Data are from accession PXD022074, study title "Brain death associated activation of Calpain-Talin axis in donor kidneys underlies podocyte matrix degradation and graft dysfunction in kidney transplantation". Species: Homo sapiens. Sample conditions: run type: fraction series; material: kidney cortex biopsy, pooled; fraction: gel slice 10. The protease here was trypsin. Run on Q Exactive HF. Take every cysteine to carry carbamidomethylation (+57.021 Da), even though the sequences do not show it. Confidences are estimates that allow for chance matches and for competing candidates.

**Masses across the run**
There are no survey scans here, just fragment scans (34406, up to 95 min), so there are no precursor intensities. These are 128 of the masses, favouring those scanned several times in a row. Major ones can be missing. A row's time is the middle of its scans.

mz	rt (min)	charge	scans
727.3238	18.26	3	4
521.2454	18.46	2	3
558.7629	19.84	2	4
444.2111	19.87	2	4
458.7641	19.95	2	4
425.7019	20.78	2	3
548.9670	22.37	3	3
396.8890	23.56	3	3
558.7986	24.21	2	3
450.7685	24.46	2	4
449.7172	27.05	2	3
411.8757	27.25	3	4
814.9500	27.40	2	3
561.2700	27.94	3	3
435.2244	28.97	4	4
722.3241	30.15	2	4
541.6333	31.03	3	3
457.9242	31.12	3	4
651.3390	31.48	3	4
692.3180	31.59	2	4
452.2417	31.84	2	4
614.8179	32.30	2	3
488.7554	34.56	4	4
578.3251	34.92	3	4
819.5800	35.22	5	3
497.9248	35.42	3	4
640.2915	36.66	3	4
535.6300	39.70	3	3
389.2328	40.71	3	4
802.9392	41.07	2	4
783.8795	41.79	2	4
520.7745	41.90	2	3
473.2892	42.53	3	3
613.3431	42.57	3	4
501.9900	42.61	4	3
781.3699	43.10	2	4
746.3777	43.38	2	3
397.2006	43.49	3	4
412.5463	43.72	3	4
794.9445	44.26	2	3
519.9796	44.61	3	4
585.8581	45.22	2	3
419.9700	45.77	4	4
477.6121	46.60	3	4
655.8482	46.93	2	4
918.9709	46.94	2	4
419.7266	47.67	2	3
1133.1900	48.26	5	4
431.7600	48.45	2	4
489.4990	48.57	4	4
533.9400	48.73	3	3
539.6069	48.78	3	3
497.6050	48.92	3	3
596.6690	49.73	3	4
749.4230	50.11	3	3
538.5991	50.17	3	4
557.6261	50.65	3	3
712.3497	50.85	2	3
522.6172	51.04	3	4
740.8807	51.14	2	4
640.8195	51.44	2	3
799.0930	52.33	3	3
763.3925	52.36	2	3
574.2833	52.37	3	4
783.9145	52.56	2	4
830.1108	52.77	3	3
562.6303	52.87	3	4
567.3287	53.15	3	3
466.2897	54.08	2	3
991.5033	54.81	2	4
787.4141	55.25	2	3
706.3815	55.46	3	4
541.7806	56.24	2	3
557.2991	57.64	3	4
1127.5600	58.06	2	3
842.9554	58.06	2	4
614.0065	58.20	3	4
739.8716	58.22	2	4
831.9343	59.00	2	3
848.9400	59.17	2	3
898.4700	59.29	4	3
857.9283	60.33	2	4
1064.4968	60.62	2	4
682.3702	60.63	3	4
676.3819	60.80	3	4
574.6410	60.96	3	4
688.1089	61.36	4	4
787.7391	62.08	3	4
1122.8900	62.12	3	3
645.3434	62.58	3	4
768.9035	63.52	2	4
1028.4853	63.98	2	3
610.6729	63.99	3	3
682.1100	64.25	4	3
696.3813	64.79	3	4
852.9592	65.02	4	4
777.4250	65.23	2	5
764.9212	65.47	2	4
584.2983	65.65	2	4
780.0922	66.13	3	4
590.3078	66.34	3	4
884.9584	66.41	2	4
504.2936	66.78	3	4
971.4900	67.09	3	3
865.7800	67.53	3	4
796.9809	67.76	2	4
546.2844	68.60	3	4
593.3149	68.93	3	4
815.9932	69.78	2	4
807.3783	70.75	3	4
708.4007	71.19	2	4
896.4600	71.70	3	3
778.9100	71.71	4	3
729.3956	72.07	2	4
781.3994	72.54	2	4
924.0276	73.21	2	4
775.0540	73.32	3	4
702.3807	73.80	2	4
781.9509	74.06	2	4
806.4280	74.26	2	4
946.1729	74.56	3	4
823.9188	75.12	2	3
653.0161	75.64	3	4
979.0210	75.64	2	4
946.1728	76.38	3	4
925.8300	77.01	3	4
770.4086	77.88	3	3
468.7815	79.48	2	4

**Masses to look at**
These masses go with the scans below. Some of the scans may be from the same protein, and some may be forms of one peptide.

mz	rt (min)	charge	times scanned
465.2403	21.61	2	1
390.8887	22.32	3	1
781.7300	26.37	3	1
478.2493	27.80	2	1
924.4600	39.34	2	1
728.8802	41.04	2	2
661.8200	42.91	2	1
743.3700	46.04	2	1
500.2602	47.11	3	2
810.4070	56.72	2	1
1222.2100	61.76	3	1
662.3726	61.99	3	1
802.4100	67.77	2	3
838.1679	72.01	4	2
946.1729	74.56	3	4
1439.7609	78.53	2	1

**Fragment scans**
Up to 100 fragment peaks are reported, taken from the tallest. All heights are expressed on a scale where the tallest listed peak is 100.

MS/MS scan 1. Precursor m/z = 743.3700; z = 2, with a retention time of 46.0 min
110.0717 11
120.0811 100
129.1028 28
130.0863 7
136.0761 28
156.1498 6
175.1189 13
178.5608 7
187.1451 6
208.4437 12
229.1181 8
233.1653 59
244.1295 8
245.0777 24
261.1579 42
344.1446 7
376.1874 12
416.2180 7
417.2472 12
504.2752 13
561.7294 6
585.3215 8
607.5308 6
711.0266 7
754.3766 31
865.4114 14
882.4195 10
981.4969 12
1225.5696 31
Fragment assignments: 417.2472 y4; 504.2752 y5 +S; 754.3766 y7 +SY; 882.4195 y8 +Q; 981.4969 y9 +V; 261.1579 b2 +FL; 376.1874 b3 +D; 1225.5696 b11; 129.1028 y1-H2O; 130.0863 y1-NH3; 244.1295 y2-NH3; 865.4114 y8-NH3; 233.1653 a2; 229.1181 internal LD; 245.0777 internal DE; 344.1446 internal DEV; 120.0811 F immonium; 136.0761 Y immonium
Ranking:
#1 FLDEVQSYSGVNK | 0.90
From: Rho GTPase-activating protein 24 (ARHGAP24, Q8N264)

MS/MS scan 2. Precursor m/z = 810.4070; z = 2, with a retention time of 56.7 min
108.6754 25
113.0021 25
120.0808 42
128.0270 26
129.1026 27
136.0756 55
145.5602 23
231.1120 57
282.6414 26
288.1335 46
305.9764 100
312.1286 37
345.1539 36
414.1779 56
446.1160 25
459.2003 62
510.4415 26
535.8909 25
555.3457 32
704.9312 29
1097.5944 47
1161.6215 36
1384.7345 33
Fragment assignments: 1161.6215 y10; 231.1120 b2 +[+26.0157]-FG; 288.1335 b3 +G; 345.1539 b4 +G; 459.2003 b5 +N; 129.1026 y1-H2O; 120.0808 F immonium
Ranking:
#1 [+26.0157]-FGGGNPELLTQM[+15.9949]VSK | 0.40
From: Trifunctional enzyme subunit alpha, mitochondrial (HADHA, P40939), if the peptide is right

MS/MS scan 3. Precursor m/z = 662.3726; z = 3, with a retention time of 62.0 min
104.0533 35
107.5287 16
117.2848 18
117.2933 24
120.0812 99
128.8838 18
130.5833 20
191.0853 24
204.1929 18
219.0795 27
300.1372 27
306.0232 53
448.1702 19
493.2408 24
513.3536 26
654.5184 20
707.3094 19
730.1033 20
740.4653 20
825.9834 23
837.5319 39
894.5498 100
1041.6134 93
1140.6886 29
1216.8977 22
Fragment assignments: 513.3536 y4; 740.4653 y6 +NI; 837.5319 y7 +P; 894.5498 y8 +G; 1041.6134 y9 +F; 1140.6886 y10 +V; 219.0795 b2 +MS; 825.9834 y15-NH3^2; 300.1372 b3-H2O; 191.0853 a2; 104.0533 M immonium; 120.0812 F immonium
Ranking:
#1 MSVQNLATVFGPNILRPK | 0.90
From: Rho GTPase-activating protein 24 (ARHGAP24, Q8N264)

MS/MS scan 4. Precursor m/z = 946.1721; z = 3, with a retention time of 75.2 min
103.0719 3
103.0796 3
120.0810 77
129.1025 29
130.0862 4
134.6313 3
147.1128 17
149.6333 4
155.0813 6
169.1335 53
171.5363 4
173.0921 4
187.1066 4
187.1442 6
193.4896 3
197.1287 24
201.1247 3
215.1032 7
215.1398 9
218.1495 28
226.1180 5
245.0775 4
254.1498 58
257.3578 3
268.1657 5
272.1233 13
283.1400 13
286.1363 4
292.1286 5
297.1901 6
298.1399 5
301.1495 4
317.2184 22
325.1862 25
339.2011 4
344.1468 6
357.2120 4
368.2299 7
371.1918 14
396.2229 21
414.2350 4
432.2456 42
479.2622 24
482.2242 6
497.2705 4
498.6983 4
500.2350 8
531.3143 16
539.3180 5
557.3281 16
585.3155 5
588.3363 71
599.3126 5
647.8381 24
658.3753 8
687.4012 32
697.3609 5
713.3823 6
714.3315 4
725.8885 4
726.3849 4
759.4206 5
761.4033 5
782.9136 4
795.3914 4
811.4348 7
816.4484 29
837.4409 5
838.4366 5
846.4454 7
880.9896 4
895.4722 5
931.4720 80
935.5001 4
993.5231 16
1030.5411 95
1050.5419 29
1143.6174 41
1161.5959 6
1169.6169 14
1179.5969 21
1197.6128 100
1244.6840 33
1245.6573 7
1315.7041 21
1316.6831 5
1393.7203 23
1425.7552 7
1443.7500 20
Fragment assignments: 147.1128 y1 +K; 218.1495 y2 +A; 317.2184 y3 +V; 432.2456 y4 +D; 531.3143 y5 +V; 588.3363 y6 +G; 687.4012 y7 +V; 816.4484 y8 +E; 931.4720 y9 +D; 1030.5411 y10 +V; 1143.6174 y11 +L; 1244.6840 y12 +T; 1315.7041 y13 +A; 1443.7500 y15 +GA; 357.2120 b3 +KLD; 557.3281 b5 +SL; 658.3753 b6 +T; 759.4206 b7 +T; 846.4454 b8 +S; 993.5231 b9 +F; 497.2705 b9^2; 1050.5419 b10 +G; 1197.6128 b11 +F; 599.3126 b11^2; 647.8381 b12^2 +P; 1393.7203 b13 +V; 697.3609 b13^2; 725.8885 b14^2 +G; 761.4033 b15^2 +A; 129.1025 y1-H2O; 130.0862 y1-NH3; 201.1247 y2-NH3; 414.2350 y4-H2O; 1425.7552 y15-H2O; 713.3823 y15-H2O^2; 811.4348 y17-H2O^2; 339.2011 b3-H2O; 539.3180 b5-H2O; 1179.5969 b11-H2O; 838.4366 b17-H2O^2; 895.4722 b18-NH3^2; 1169.6169 a11; 155.0813 internal AT-H2O; 169.1335 internal PV-CO; 173.0921 internal AT; 187.1066 internal VD-CO; 187.1442 internal LT-CO; 197.1287 internal PV; 215.1032 internal VD; 215.1398 internal LT; 245.0775 internal DE; 254.1498 internal PVG; 272.1233 internal GVD; 292.1286 internal SFG; 301.1495 internal GAAT; 325.1862 internal PVGA; 344.1468 internal VDE; 371.1918 internal VGVD; 396.2229 internal PVGAA; 120.0810 F immonium; 726.3849 b14^2 iso1
Ranking:
#1 KLDSLTTSFGFPVGAATLVDEVGVDVAK | 0.99
From: Trifunctional enzyme subunit alpha, mitochondrial (HADHA, P40939)

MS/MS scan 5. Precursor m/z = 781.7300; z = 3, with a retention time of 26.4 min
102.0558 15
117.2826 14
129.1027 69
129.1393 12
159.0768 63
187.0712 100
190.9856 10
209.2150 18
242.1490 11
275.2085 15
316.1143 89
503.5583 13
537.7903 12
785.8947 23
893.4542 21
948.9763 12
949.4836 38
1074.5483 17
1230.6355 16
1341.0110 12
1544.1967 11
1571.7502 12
Fragment assignments: 275.2085 y2 +KK; 1074.5483 y9; 537.7903 y9^2; 1230.6355 y11 +GV; 785.8947 y14^2 +PQD; 893.4542 y16^2 +SK; 187.0712 b2 +DA; 316.1143 b3 +E; 129.1027 y1-H2O; 948.9763 y17-NH3^2; 159.0768 a2; 242.1490 internal LQ; 102.0558 E immonium; 949.4836 y17-NH3^2 iso1
Ranking:
#1 DAELQSKPQDGVSNNNEIQKK selected as M+1 | 0.90
From: Rho GTPase-activating protein 24 (ARHGAP24, Q8N264)

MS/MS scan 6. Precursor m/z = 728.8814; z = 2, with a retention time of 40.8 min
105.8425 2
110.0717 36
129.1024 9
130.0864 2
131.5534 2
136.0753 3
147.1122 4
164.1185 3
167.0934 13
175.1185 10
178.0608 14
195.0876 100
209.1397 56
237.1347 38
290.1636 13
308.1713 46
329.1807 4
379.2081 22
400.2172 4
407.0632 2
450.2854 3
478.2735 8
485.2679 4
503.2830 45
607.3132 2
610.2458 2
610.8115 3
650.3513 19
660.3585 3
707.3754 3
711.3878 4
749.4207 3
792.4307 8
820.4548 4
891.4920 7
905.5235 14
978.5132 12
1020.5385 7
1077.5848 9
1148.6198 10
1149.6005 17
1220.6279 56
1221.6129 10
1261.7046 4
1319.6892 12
Fragment assignments: 175.1185 y1 +R; 607.3132 y5; 792.4307 y7 +GK; 905.5235 y8 +L; 1020.5385 y9 +D; 1149.6005 y10 +E; 1220.6279 y11 +A; 610.8115 y11^2; 1319.6892 y12 +V; 660.3585 y12^2; 237.1347 b2 +HV; 308.1713 b3 +A; 290.1636 b3-H2O; 209.1397 a2; 110.0717 H immonium
Ranking:
#1 HVAEDLGKVFGER | 0.99
From: Trifunctional enzyme subunit alpha, mitochondrial (HADHA, P40939)

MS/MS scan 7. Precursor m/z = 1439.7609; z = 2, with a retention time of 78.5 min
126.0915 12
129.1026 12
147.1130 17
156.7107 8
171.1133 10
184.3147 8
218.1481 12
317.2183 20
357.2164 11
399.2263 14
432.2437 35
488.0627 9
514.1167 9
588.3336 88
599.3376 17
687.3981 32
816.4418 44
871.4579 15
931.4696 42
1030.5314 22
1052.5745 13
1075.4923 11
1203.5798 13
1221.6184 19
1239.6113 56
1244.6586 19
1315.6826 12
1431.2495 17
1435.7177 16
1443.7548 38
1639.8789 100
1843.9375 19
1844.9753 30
Relative to scan 4, this peptide measures about 42.01 Da heavier. The peaks in common include scan 4's y4, y6, y7, y8, y9, y10, y12 and y15. Moved by the same mass: that scan's b3 to 399.2263, b5 to 599.3376, b11 to 1239.6113.
Fragment assignments: 147.1130 y1 +K; 218.1481 y2 +A; 317.2183 y3 +V; 432.2437 y4 +D; 588.3336 y6 +GV; 687.3981 y7 +V; 816.4418 y8 +E; 931.4696 y9 +D; 1030.5314 y10 +V; 1244.6586 y12 +TL; 1443.7548 y15 +GAA; 1639.8789 y17 +PV; 171.1133 b1 +[+42.0106]-K; 399.2263 b3 +LD; 599.3376 b5 +SL; 1239.6113 b11; 129.1026 y1-H2O; 871.4579 b8-NH3; 1221.6184 b11-H2O; 1431.2495 p-NH3^2
Ranking:
#1 [+42.0106]-KLDSLTTSFGFPVGAATLVDEVGVDVAK | 0.85
From: Trifunctional enzyme subunit alpha, mitochondrial (HADHA, P40939)

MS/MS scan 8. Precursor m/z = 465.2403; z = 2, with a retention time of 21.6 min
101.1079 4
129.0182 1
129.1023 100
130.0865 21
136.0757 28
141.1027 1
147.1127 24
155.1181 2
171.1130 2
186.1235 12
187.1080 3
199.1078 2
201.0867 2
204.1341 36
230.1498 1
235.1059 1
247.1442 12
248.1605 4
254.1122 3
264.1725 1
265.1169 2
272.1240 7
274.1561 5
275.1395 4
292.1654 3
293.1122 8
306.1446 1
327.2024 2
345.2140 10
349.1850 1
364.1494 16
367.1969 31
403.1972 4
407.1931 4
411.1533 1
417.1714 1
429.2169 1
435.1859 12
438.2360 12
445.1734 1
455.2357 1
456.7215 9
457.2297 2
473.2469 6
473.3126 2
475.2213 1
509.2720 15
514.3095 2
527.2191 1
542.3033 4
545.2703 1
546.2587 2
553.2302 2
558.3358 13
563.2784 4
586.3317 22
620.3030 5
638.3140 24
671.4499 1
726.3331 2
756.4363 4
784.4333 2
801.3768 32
Fragment assignments: 147.1127 y1 +K; 204.1341 y2 +G; 367.1969 y3 +Y; 438.2360 y4 +A; 509.2720 y5 +A; 638.3140 y6 +E; 801.3768 y7 +Y; 292.1654 b2 +KY; 563.2784 b5 +EAA; 129.1023 y1-H2O; 130.0865 y1-NH3; 186.1235 y2-H2O; 187.1080 y2-NH3; 349.1850 y3-H2O; 620.3030 y6-H2O; 274.1561 b2-H2O; 275.1395 b2-NH3; 403.1972 b3-H2O; 475.2213 b4-NH3; 545.2703 b5-H2O; 546.2587 b5-NH3; 101.1079 a1; 264.1725 a2; 456.7215 p-NH3^2; 201.0867 internal EA; 235.1059 internal AY; 254.1122 internal EAA-H2O; 265.1169 internal YE-CO; 272.1240 internal EAA; 293.1122 internal YE; 306.1446 internal AAY; 364.1494 internal YEA; 435.1859 internal YEAA; 136.0757 Y immonium
Ranking:
#1 KYEAAYGK | 0.99
From: Trifunctional enzyme subunit alpha, mitochondrial (HADHA, P40939)

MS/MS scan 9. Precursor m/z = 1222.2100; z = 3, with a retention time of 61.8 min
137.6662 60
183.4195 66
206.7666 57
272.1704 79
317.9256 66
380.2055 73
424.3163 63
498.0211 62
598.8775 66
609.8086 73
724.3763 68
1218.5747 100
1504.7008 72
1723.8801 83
Fragment assignments: 272.1704 y2 +PR; 724.3763 y6; 1218.5747 y11; 609.8086 y11^2
Ranking:
#1 SSTTTCPEQDFFGGNFEDPVLDGPPQDDLSHPR selected as M+2 | 0.55
From: Rho GTPase-activating protein 24 (ARHGAP24, Q8N264), if the peptide is right

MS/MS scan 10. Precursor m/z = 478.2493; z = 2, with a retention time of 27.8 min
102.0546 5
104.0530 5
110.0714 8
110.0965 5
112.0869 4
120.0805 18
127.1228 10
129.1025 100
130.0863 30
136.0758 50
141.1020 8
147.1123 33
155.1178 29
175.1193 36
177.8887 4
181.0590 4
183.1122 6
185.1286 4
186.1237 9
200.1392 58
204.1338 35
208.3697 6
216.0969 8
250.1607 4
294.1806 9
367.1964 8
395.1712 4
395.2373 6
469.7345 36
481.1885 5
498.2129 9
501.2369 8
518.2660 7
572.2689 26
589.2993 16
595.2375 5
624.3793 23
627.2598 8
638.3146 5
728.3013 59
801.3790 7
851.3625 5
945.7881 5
Relative to scan 8, the neutral mass is about 26.02 Da heavier. Shared peaks include that scan's y1, y2, y3, y6 and y7. Shifted by that mass: that scan's b5 to 589.2993.
Fragment assignments: 147.1123 y1 +K; 204.1338 y2 +G; 367.1964 y3 +Y; 638.3146 y6 +EAA; 801.3790 y7 +Y; 155.1178 b1 +[+26.0157]-K; 518.2660 b4 +YEA; 589.2993 b5 +A; 129.1025 y1-H2O; 130.0863 y1-NH3; 186.1237 y2-H2O; 501.2369 b4-NH3; 572.2689 b5-NH3; 127.1228 a1; 469.7345 p-NH3^2; 102.0546 E immonium; 136.0758 Y immonium
Ranking:
#1 [+26.0157]-KYEAAYGK | 0.90
From: Trifunctional enzyme subunit alpha, mitochondrial (HADHA, P40939)

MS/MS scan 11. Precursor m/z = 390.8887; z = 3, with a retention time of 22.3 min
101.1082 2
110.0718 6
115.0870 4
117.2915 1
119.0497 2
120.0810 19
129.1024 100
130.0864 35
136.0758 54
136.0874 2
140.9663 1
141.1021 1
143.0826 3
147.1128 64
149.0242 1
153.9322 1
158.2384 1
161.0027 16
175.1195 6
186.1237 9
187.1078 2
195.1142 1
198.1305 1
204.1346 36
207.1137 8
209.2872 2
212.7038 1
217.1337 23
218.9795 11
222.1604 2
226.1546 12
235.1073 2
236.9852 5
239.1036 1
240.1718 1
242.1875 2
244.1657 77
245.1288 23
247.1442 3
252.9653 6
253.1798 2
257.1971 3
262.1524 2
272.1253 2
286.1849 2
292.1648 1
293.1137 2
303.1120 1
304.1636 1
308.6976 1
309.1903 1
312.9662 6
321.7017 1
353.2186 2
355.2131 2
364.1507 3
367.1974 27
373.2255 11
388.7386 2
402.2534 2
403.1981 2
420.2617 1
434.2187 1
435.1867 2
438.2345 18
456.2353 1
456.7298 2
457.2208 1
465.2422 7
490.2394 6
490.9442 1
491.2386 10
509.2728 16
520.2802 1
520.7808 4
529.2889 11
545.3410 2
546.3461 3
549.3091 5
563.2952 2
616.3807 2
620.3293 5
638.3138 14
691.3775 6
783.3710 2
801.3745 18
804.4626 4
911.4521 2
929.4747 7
Compared with scan 8, the neutral mass is about 241.18 Da heavier. Recurring here: scan 8's y1, y2, y3, y4, y5, y6 and y7. Moved by the same mass: that scan's b5 to 804.4626 (b7 here).
Fragment assignments: 147.1128 y1 +K; 204.1346 y2 +G; 367.1974 y3 +Y; 438.2345 y4 +A; 509.2728 y5 +A; 638.3138 y6 +E; 801.3745 y7 +Y; 929.4747 y8 +K; 465.2422 y8^2; 529.2889 y9^2 +K; 242.1875 b2 +LK; 804.4626 b7; 129.1024 y1-H2O; 130.0864 y1-NH3; 186.1237 y2-H2O; 187.1078 y2-NH3; 783.3710 y7-H2O; 456.2353 y8-H2O^2; 456.7298 y8-NH3^2; 520.2802 y9-H2O^2; 520.7808 y9-NH3^2; 115.0870 internal AA-CO; 143.0826 internal AA; 207.1137 internal AY-CO; 235.1073 internal AY; 257.1971 internal KK; 272.1253 internal EAA; 292.1648 internal KY; 293.1137 internal YE; 364.1507 internal YEA; 420.2617 internal KKY; 435.1867 internal YEAA; 101.1082 K immonium; 136.0758 Y immonium
Ranking:
#1 LKKYEAAYGK | 0.99
From: Trifunctional enzyme subunit alpha, mitochondrial (HADHA, P40939)

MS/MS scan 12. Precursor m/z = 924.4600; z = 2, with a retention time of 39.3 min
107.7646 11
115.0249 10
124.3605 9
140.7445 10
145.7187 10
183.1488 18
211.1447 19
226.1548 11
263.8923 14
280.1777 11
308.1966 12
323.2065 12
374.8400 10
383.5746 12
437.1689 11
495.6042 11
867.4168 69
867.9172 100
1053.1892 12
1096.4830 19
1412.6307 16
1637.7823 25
Fragment assignments: 1412.6307 y12; 1637.7823 y14 +PK; 867.9172 y15^2 +P; 211.1447 b2 +LP; 308.1966 b3 +P; 183.1488 a2; 226.1548 internal PK
Ranking:
#1 LPPKSEVSSDEDIQ[+0.9840]FR | 0.30
#2 LPPKSEVSSDEDIQFR selected as M+1 | 0.05
From: Trifunctional enzyme subunit alpha, mitochondrial (HADHA, P40939), if the peptide is right

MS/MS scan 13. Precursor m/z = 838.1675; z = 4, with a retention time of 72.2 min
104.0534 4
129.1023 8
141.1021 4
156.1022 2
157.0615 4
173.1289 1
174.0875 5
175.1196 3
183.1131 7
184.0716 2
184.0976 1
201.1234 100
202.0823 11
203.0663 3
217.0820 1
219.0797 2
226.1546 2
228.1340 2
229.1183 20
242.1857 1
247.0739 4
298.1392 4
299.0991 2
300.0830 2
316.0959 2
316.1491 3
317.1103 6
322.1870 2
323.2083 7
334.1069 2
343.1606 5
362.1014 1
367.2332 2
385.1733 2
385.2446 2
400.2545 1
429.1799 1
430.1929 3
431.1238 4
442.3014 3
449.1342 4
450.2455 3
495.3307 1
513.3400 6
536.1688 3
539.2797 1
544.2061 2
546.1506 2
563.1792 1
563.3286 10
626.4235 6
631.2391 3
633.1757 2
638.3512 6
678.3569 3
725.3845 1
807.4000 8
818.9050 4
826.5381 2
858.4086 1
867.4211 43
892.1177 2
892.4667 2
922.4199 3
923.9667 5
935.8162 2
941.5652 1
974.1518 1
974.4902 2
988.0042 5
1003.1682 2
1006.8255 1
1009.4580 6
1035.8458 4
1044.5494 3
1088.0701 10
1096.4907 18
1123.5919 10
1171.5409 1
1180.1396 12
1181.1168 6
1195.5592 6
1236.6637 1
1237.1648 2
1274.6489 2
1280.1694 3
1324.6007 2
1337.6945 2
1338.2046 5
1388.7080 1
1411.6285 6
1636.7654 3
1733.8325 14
Fragment assignments: 175.1196 y1 +R; 322.1870 y2 +F; 450.2455 y3 +Q; 563.3286 y4 +I; 678.3569 y5 +D; 807.4000 y6 +E; 922.4199 y7 +D; 1009.4580 y8 +S; 1096.4907 y9 +S; 1195.5592 y10 +V; 1324.6007 y11 +E; 1411.6285 y12 +S; 1636.7654 y14 +PK; 1733.8325 y15 +P; 867.4211 y15^2; 923.9667 y16^2 +L; 988.0042 y17^2 +K; 1044.5494 y18^2 +L; 1088.0701 y19^2 +S; 1123.5919 y20^2 +A; 1180.1396 y21^2 +L; 1236.6637 y22^2 +I; 1337.6945 y24^2 +DS; 935.8162 y25^3 +M; 974.1518 y26^3 +D; 1003.1682 y27^3 +S; 229.1183 b2 +DL; 343.1606 b3 +N; 430.1929 b4 +S; 858.4086 y15-H2O^2; 201.1234 a2; 174.0875 internal NS-CO; 184.0716 internal NS-H2O; 202.0823 internal NS; 203.0663 internal SD; 217.0820 internal SE; 219.0797 internal DM-CO; 226.1546 internal PK; 228.1340 internal LN; 242.1857 internal LK; 247.0739 internal DM; 298.1392 internal DSI-H2O; 299.0991 internal NSD-H2O; 316.0959 internal SDM-H2O; 316.1491 internal DSI; 317.1103 internal NSD; 323.2083 internal PPK; 334.1069 internal SDM; 362.1014 internal DMD; 385.2446 internal SILA; 400.2545 internal ASLK; 442.3014 internal SLKL; 449.1342 internal SDMD; 539.2797 internal PPKSE; 638.3512 internal PPKSEV; 104.0534 M immonium; 974.4902 y26^3 iso1; 1237.1648 y22^2 iso1; 1338.2046 y24^2 iso1
Ranking:
#1 DLNSDMDSILASLKLPPKSEVSSDEDIQFR | 0.99
From: Trifunctional enzyme subunit alpha, mitochondrial (HADHA, P40939)

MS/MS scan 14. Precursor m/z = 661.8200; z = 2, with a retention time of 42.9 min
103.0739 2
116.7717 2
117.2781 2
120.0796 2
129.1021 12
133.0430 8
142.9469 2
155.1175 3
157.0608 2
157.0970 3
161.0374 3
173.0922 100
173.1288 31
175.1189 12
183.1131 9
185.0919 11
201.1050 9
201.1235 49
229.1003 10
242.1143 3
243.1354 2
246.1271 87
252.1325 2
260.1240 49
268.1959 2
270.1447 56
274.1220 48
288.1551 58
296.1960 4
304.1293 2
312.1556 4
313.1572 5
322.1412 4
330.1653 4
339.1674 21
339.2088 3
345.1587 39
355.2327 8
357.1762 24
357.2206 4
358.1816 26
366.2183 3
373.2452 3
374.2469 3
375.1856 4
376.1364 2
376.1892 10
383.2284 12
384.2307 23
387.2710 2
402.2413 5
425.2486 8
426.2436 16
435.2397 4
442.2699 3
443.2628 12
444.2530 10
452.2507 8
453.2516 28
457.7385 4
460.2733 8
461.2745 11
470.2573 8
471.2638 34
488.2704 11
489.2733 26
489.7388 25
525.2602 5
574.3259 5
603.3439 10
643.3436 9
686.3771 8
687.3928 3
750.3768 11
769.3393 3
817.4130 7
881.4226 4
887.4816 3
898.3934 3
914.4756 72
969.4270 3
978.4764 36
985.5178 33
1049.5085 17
Fragment assignments: 175.1189 y1 +R; 387.2710 y3 +VI; 603.3439 y5 +SE; 750.3768 y6 +M[+15.9949]; 881.4226 y7 +M; 978.4764 y8 +P; 489.7388 y8^2; 1049.5085 y9 +A; 525.2602 y9^2; 274.1220 b2 +CL; 345.1587 b3 +A; 914.4756 y8-CH4SO; 457.7385 y8-CH4SO^2; 985.5178 y9-CH4SO; 133.0430 a1; 246.1271 a2; 376.1364 internal PMM[+15.9949]
Ranking:
#1 CLAPMM[+15.9949]SEVIR | 0.95
From: Trifunctional enzyme subunit alpha, mitochondrial (HADHA, P40939)

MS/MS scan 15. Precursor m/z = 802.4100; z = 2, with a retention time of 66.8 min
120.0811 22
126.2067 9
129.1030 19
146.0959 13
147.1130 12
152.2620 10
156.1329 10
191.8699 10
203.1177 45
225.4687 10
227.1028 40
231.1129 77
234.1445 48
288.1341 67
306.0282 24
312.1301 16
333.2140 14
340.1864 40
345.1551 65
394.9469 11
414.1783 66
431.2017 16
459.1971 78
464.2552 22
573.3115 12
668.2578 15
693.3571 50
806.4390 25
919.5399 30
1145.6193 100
Fragment assignments: 147.1130 y1 +K; 234.1445 y2 +S; 333.2140 y3 +V; 464.2552 y4 +M; 693.3571 y6 +TQ; 806.4390 y7 +L; 919.5399 y8 +L; 1145.6193 y10 +PE; 573.3115 y10^2; 231.1129 b2 +[+26.0157]-FG; 288.1341 b3 +G; 345.1551 b4 +G; 459.1971 b5 +N; 129.1030 y1-H2O; 668.2578 b7-NH3; 146.0959 a1; 203.1177 a2; 431.2017 a5; 227.1028 internal PE; 340.1864 internal PEL; 120.0811 F immonium
Ranking:
#1 [+26.0157]-FGGGNPELLTQMVSK | 0.90
From: Trifunctional enzyme subunit alpha, mitochondrial (HADHA, P40939)

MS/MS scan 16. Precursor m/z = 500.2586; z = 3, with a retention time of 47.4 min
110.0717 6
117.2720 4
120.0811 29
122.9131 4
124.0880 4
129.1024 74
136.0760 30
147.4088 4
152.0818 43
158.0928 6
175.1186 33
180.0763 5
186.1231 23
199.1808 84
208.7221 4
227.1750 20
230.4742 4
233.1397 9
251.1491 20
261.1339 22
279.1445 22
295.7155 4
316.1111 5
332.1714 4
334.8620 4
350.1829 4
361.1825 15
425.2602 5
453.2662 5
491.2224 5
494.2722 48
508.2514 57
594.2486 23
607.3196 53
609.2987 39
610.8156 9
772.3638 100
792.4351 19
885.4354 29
Against scan 6, this peptide measures about 42.01 Da heavier. Recurring here: scan 6's y1, y5, y7 and y11^2. Moved by the same mass: scan 6's b2 to 279.1445, b3 to 350.1829.
Fragment assignments: 175.1186 y1 +R; 361.1825 y3 +GE; 508.2514 y4 +F; 607.3196 y5 +V; 792.4351 y7 +GK; 453.2662 y8^2 +L; 610.8156 y11^2 +AED; 180.0763 b1 +[+42.0106]-H; 279.1445 b2 +V; 350.1829 b3 +A; 594.2486 b5 +ED; 158.0928 y1-NH3; 491.2224 y4-NH3; 261.1339 b2-H2O; 332.1714 b3-H2O; 152.0818 a1; 251.1491 a2; 186.1231 internal GK; 316.1111 internal AED; 110.0717 H immonium; 120.0811 F immonium
Ranking:
#1 [+42.0106]-HVAEDLGKVFGER | 0.85
From: Trifunctional enzyme subunit alpha, mitochondrial (HADHA, P40939)

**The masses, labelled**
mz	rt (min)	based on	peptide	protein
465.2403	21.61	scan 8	KYEAAYGK	HADHA
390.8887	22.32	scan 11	LKKYEAAYGK	HADHA
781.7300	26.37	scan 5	DAELQSKPQDGVSNNNEIQKK selected as M+1	ARHGAP24
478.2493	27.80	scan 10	[+26.0157]-KYEAAYGK	HADHA
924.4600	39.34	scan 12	LPPKSEVSSDEDIQ[+0.9840]FR (only a guess)	HADHA, if the peptide is right
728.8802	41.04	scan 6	HVAEDLGKVFGER	HADHA
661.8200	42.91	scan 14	CLAPMM[+15.9949]SEVIR	HADHA
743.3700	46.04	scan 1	FLDEVQSYSGVNK	ARHGAP24
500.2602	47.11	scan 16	[+42.0106]-HVAEDLGKVFGER	HADHA
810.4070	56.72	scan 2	[+26.0157]-FGGGNPELLTQM[+15.9949]VSK (only a guess)	HADHA, if the peptide is right
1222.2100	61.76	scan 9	SSTTTCPEQDFFGGNFEDPVLDGPPQDDLSHPR selected as M+2 (uncertain)	ARHGAP24, if the peptide is right
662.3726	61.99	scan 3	MSVQNLATVFGPNILRPK	ARHGAP24
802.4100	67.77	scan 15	[+26.0157]-FGGGNPELLTQMVSK	HADHA
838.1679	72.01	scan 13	DLNSDMDSILASLKLPPKSEVSSDEDIQFR	HADHA
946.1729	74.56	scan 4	KLDSLTTSFGFPVGAATLVDEVGVDVAK	HADHA
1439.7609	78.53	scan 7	[+42.0106]-KLDSLTTSFGFPVGAATLVDEVGVDVAK	HADHA

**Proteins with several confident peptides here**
- Scans 1, 3 and 5: 3 peptides of Rho GTPase-activating protein 24 (ARHGAP24, Q8N264). These scans cover residues 270-300 and 332-352 of its 748 residues. Scan 9 may belong here too.
- Scans 4, 6, 7, 8, 10, 11, 13, 14, 15 and 16: 7 peptides of Trifunctional enzyme subunit alpha, mitochondrial (HADHA, P40939). These scans cover residues 550-560, 570-625, 647-676 and 733-742 of its 763 residues. Scans 2 and 12 may belong here too.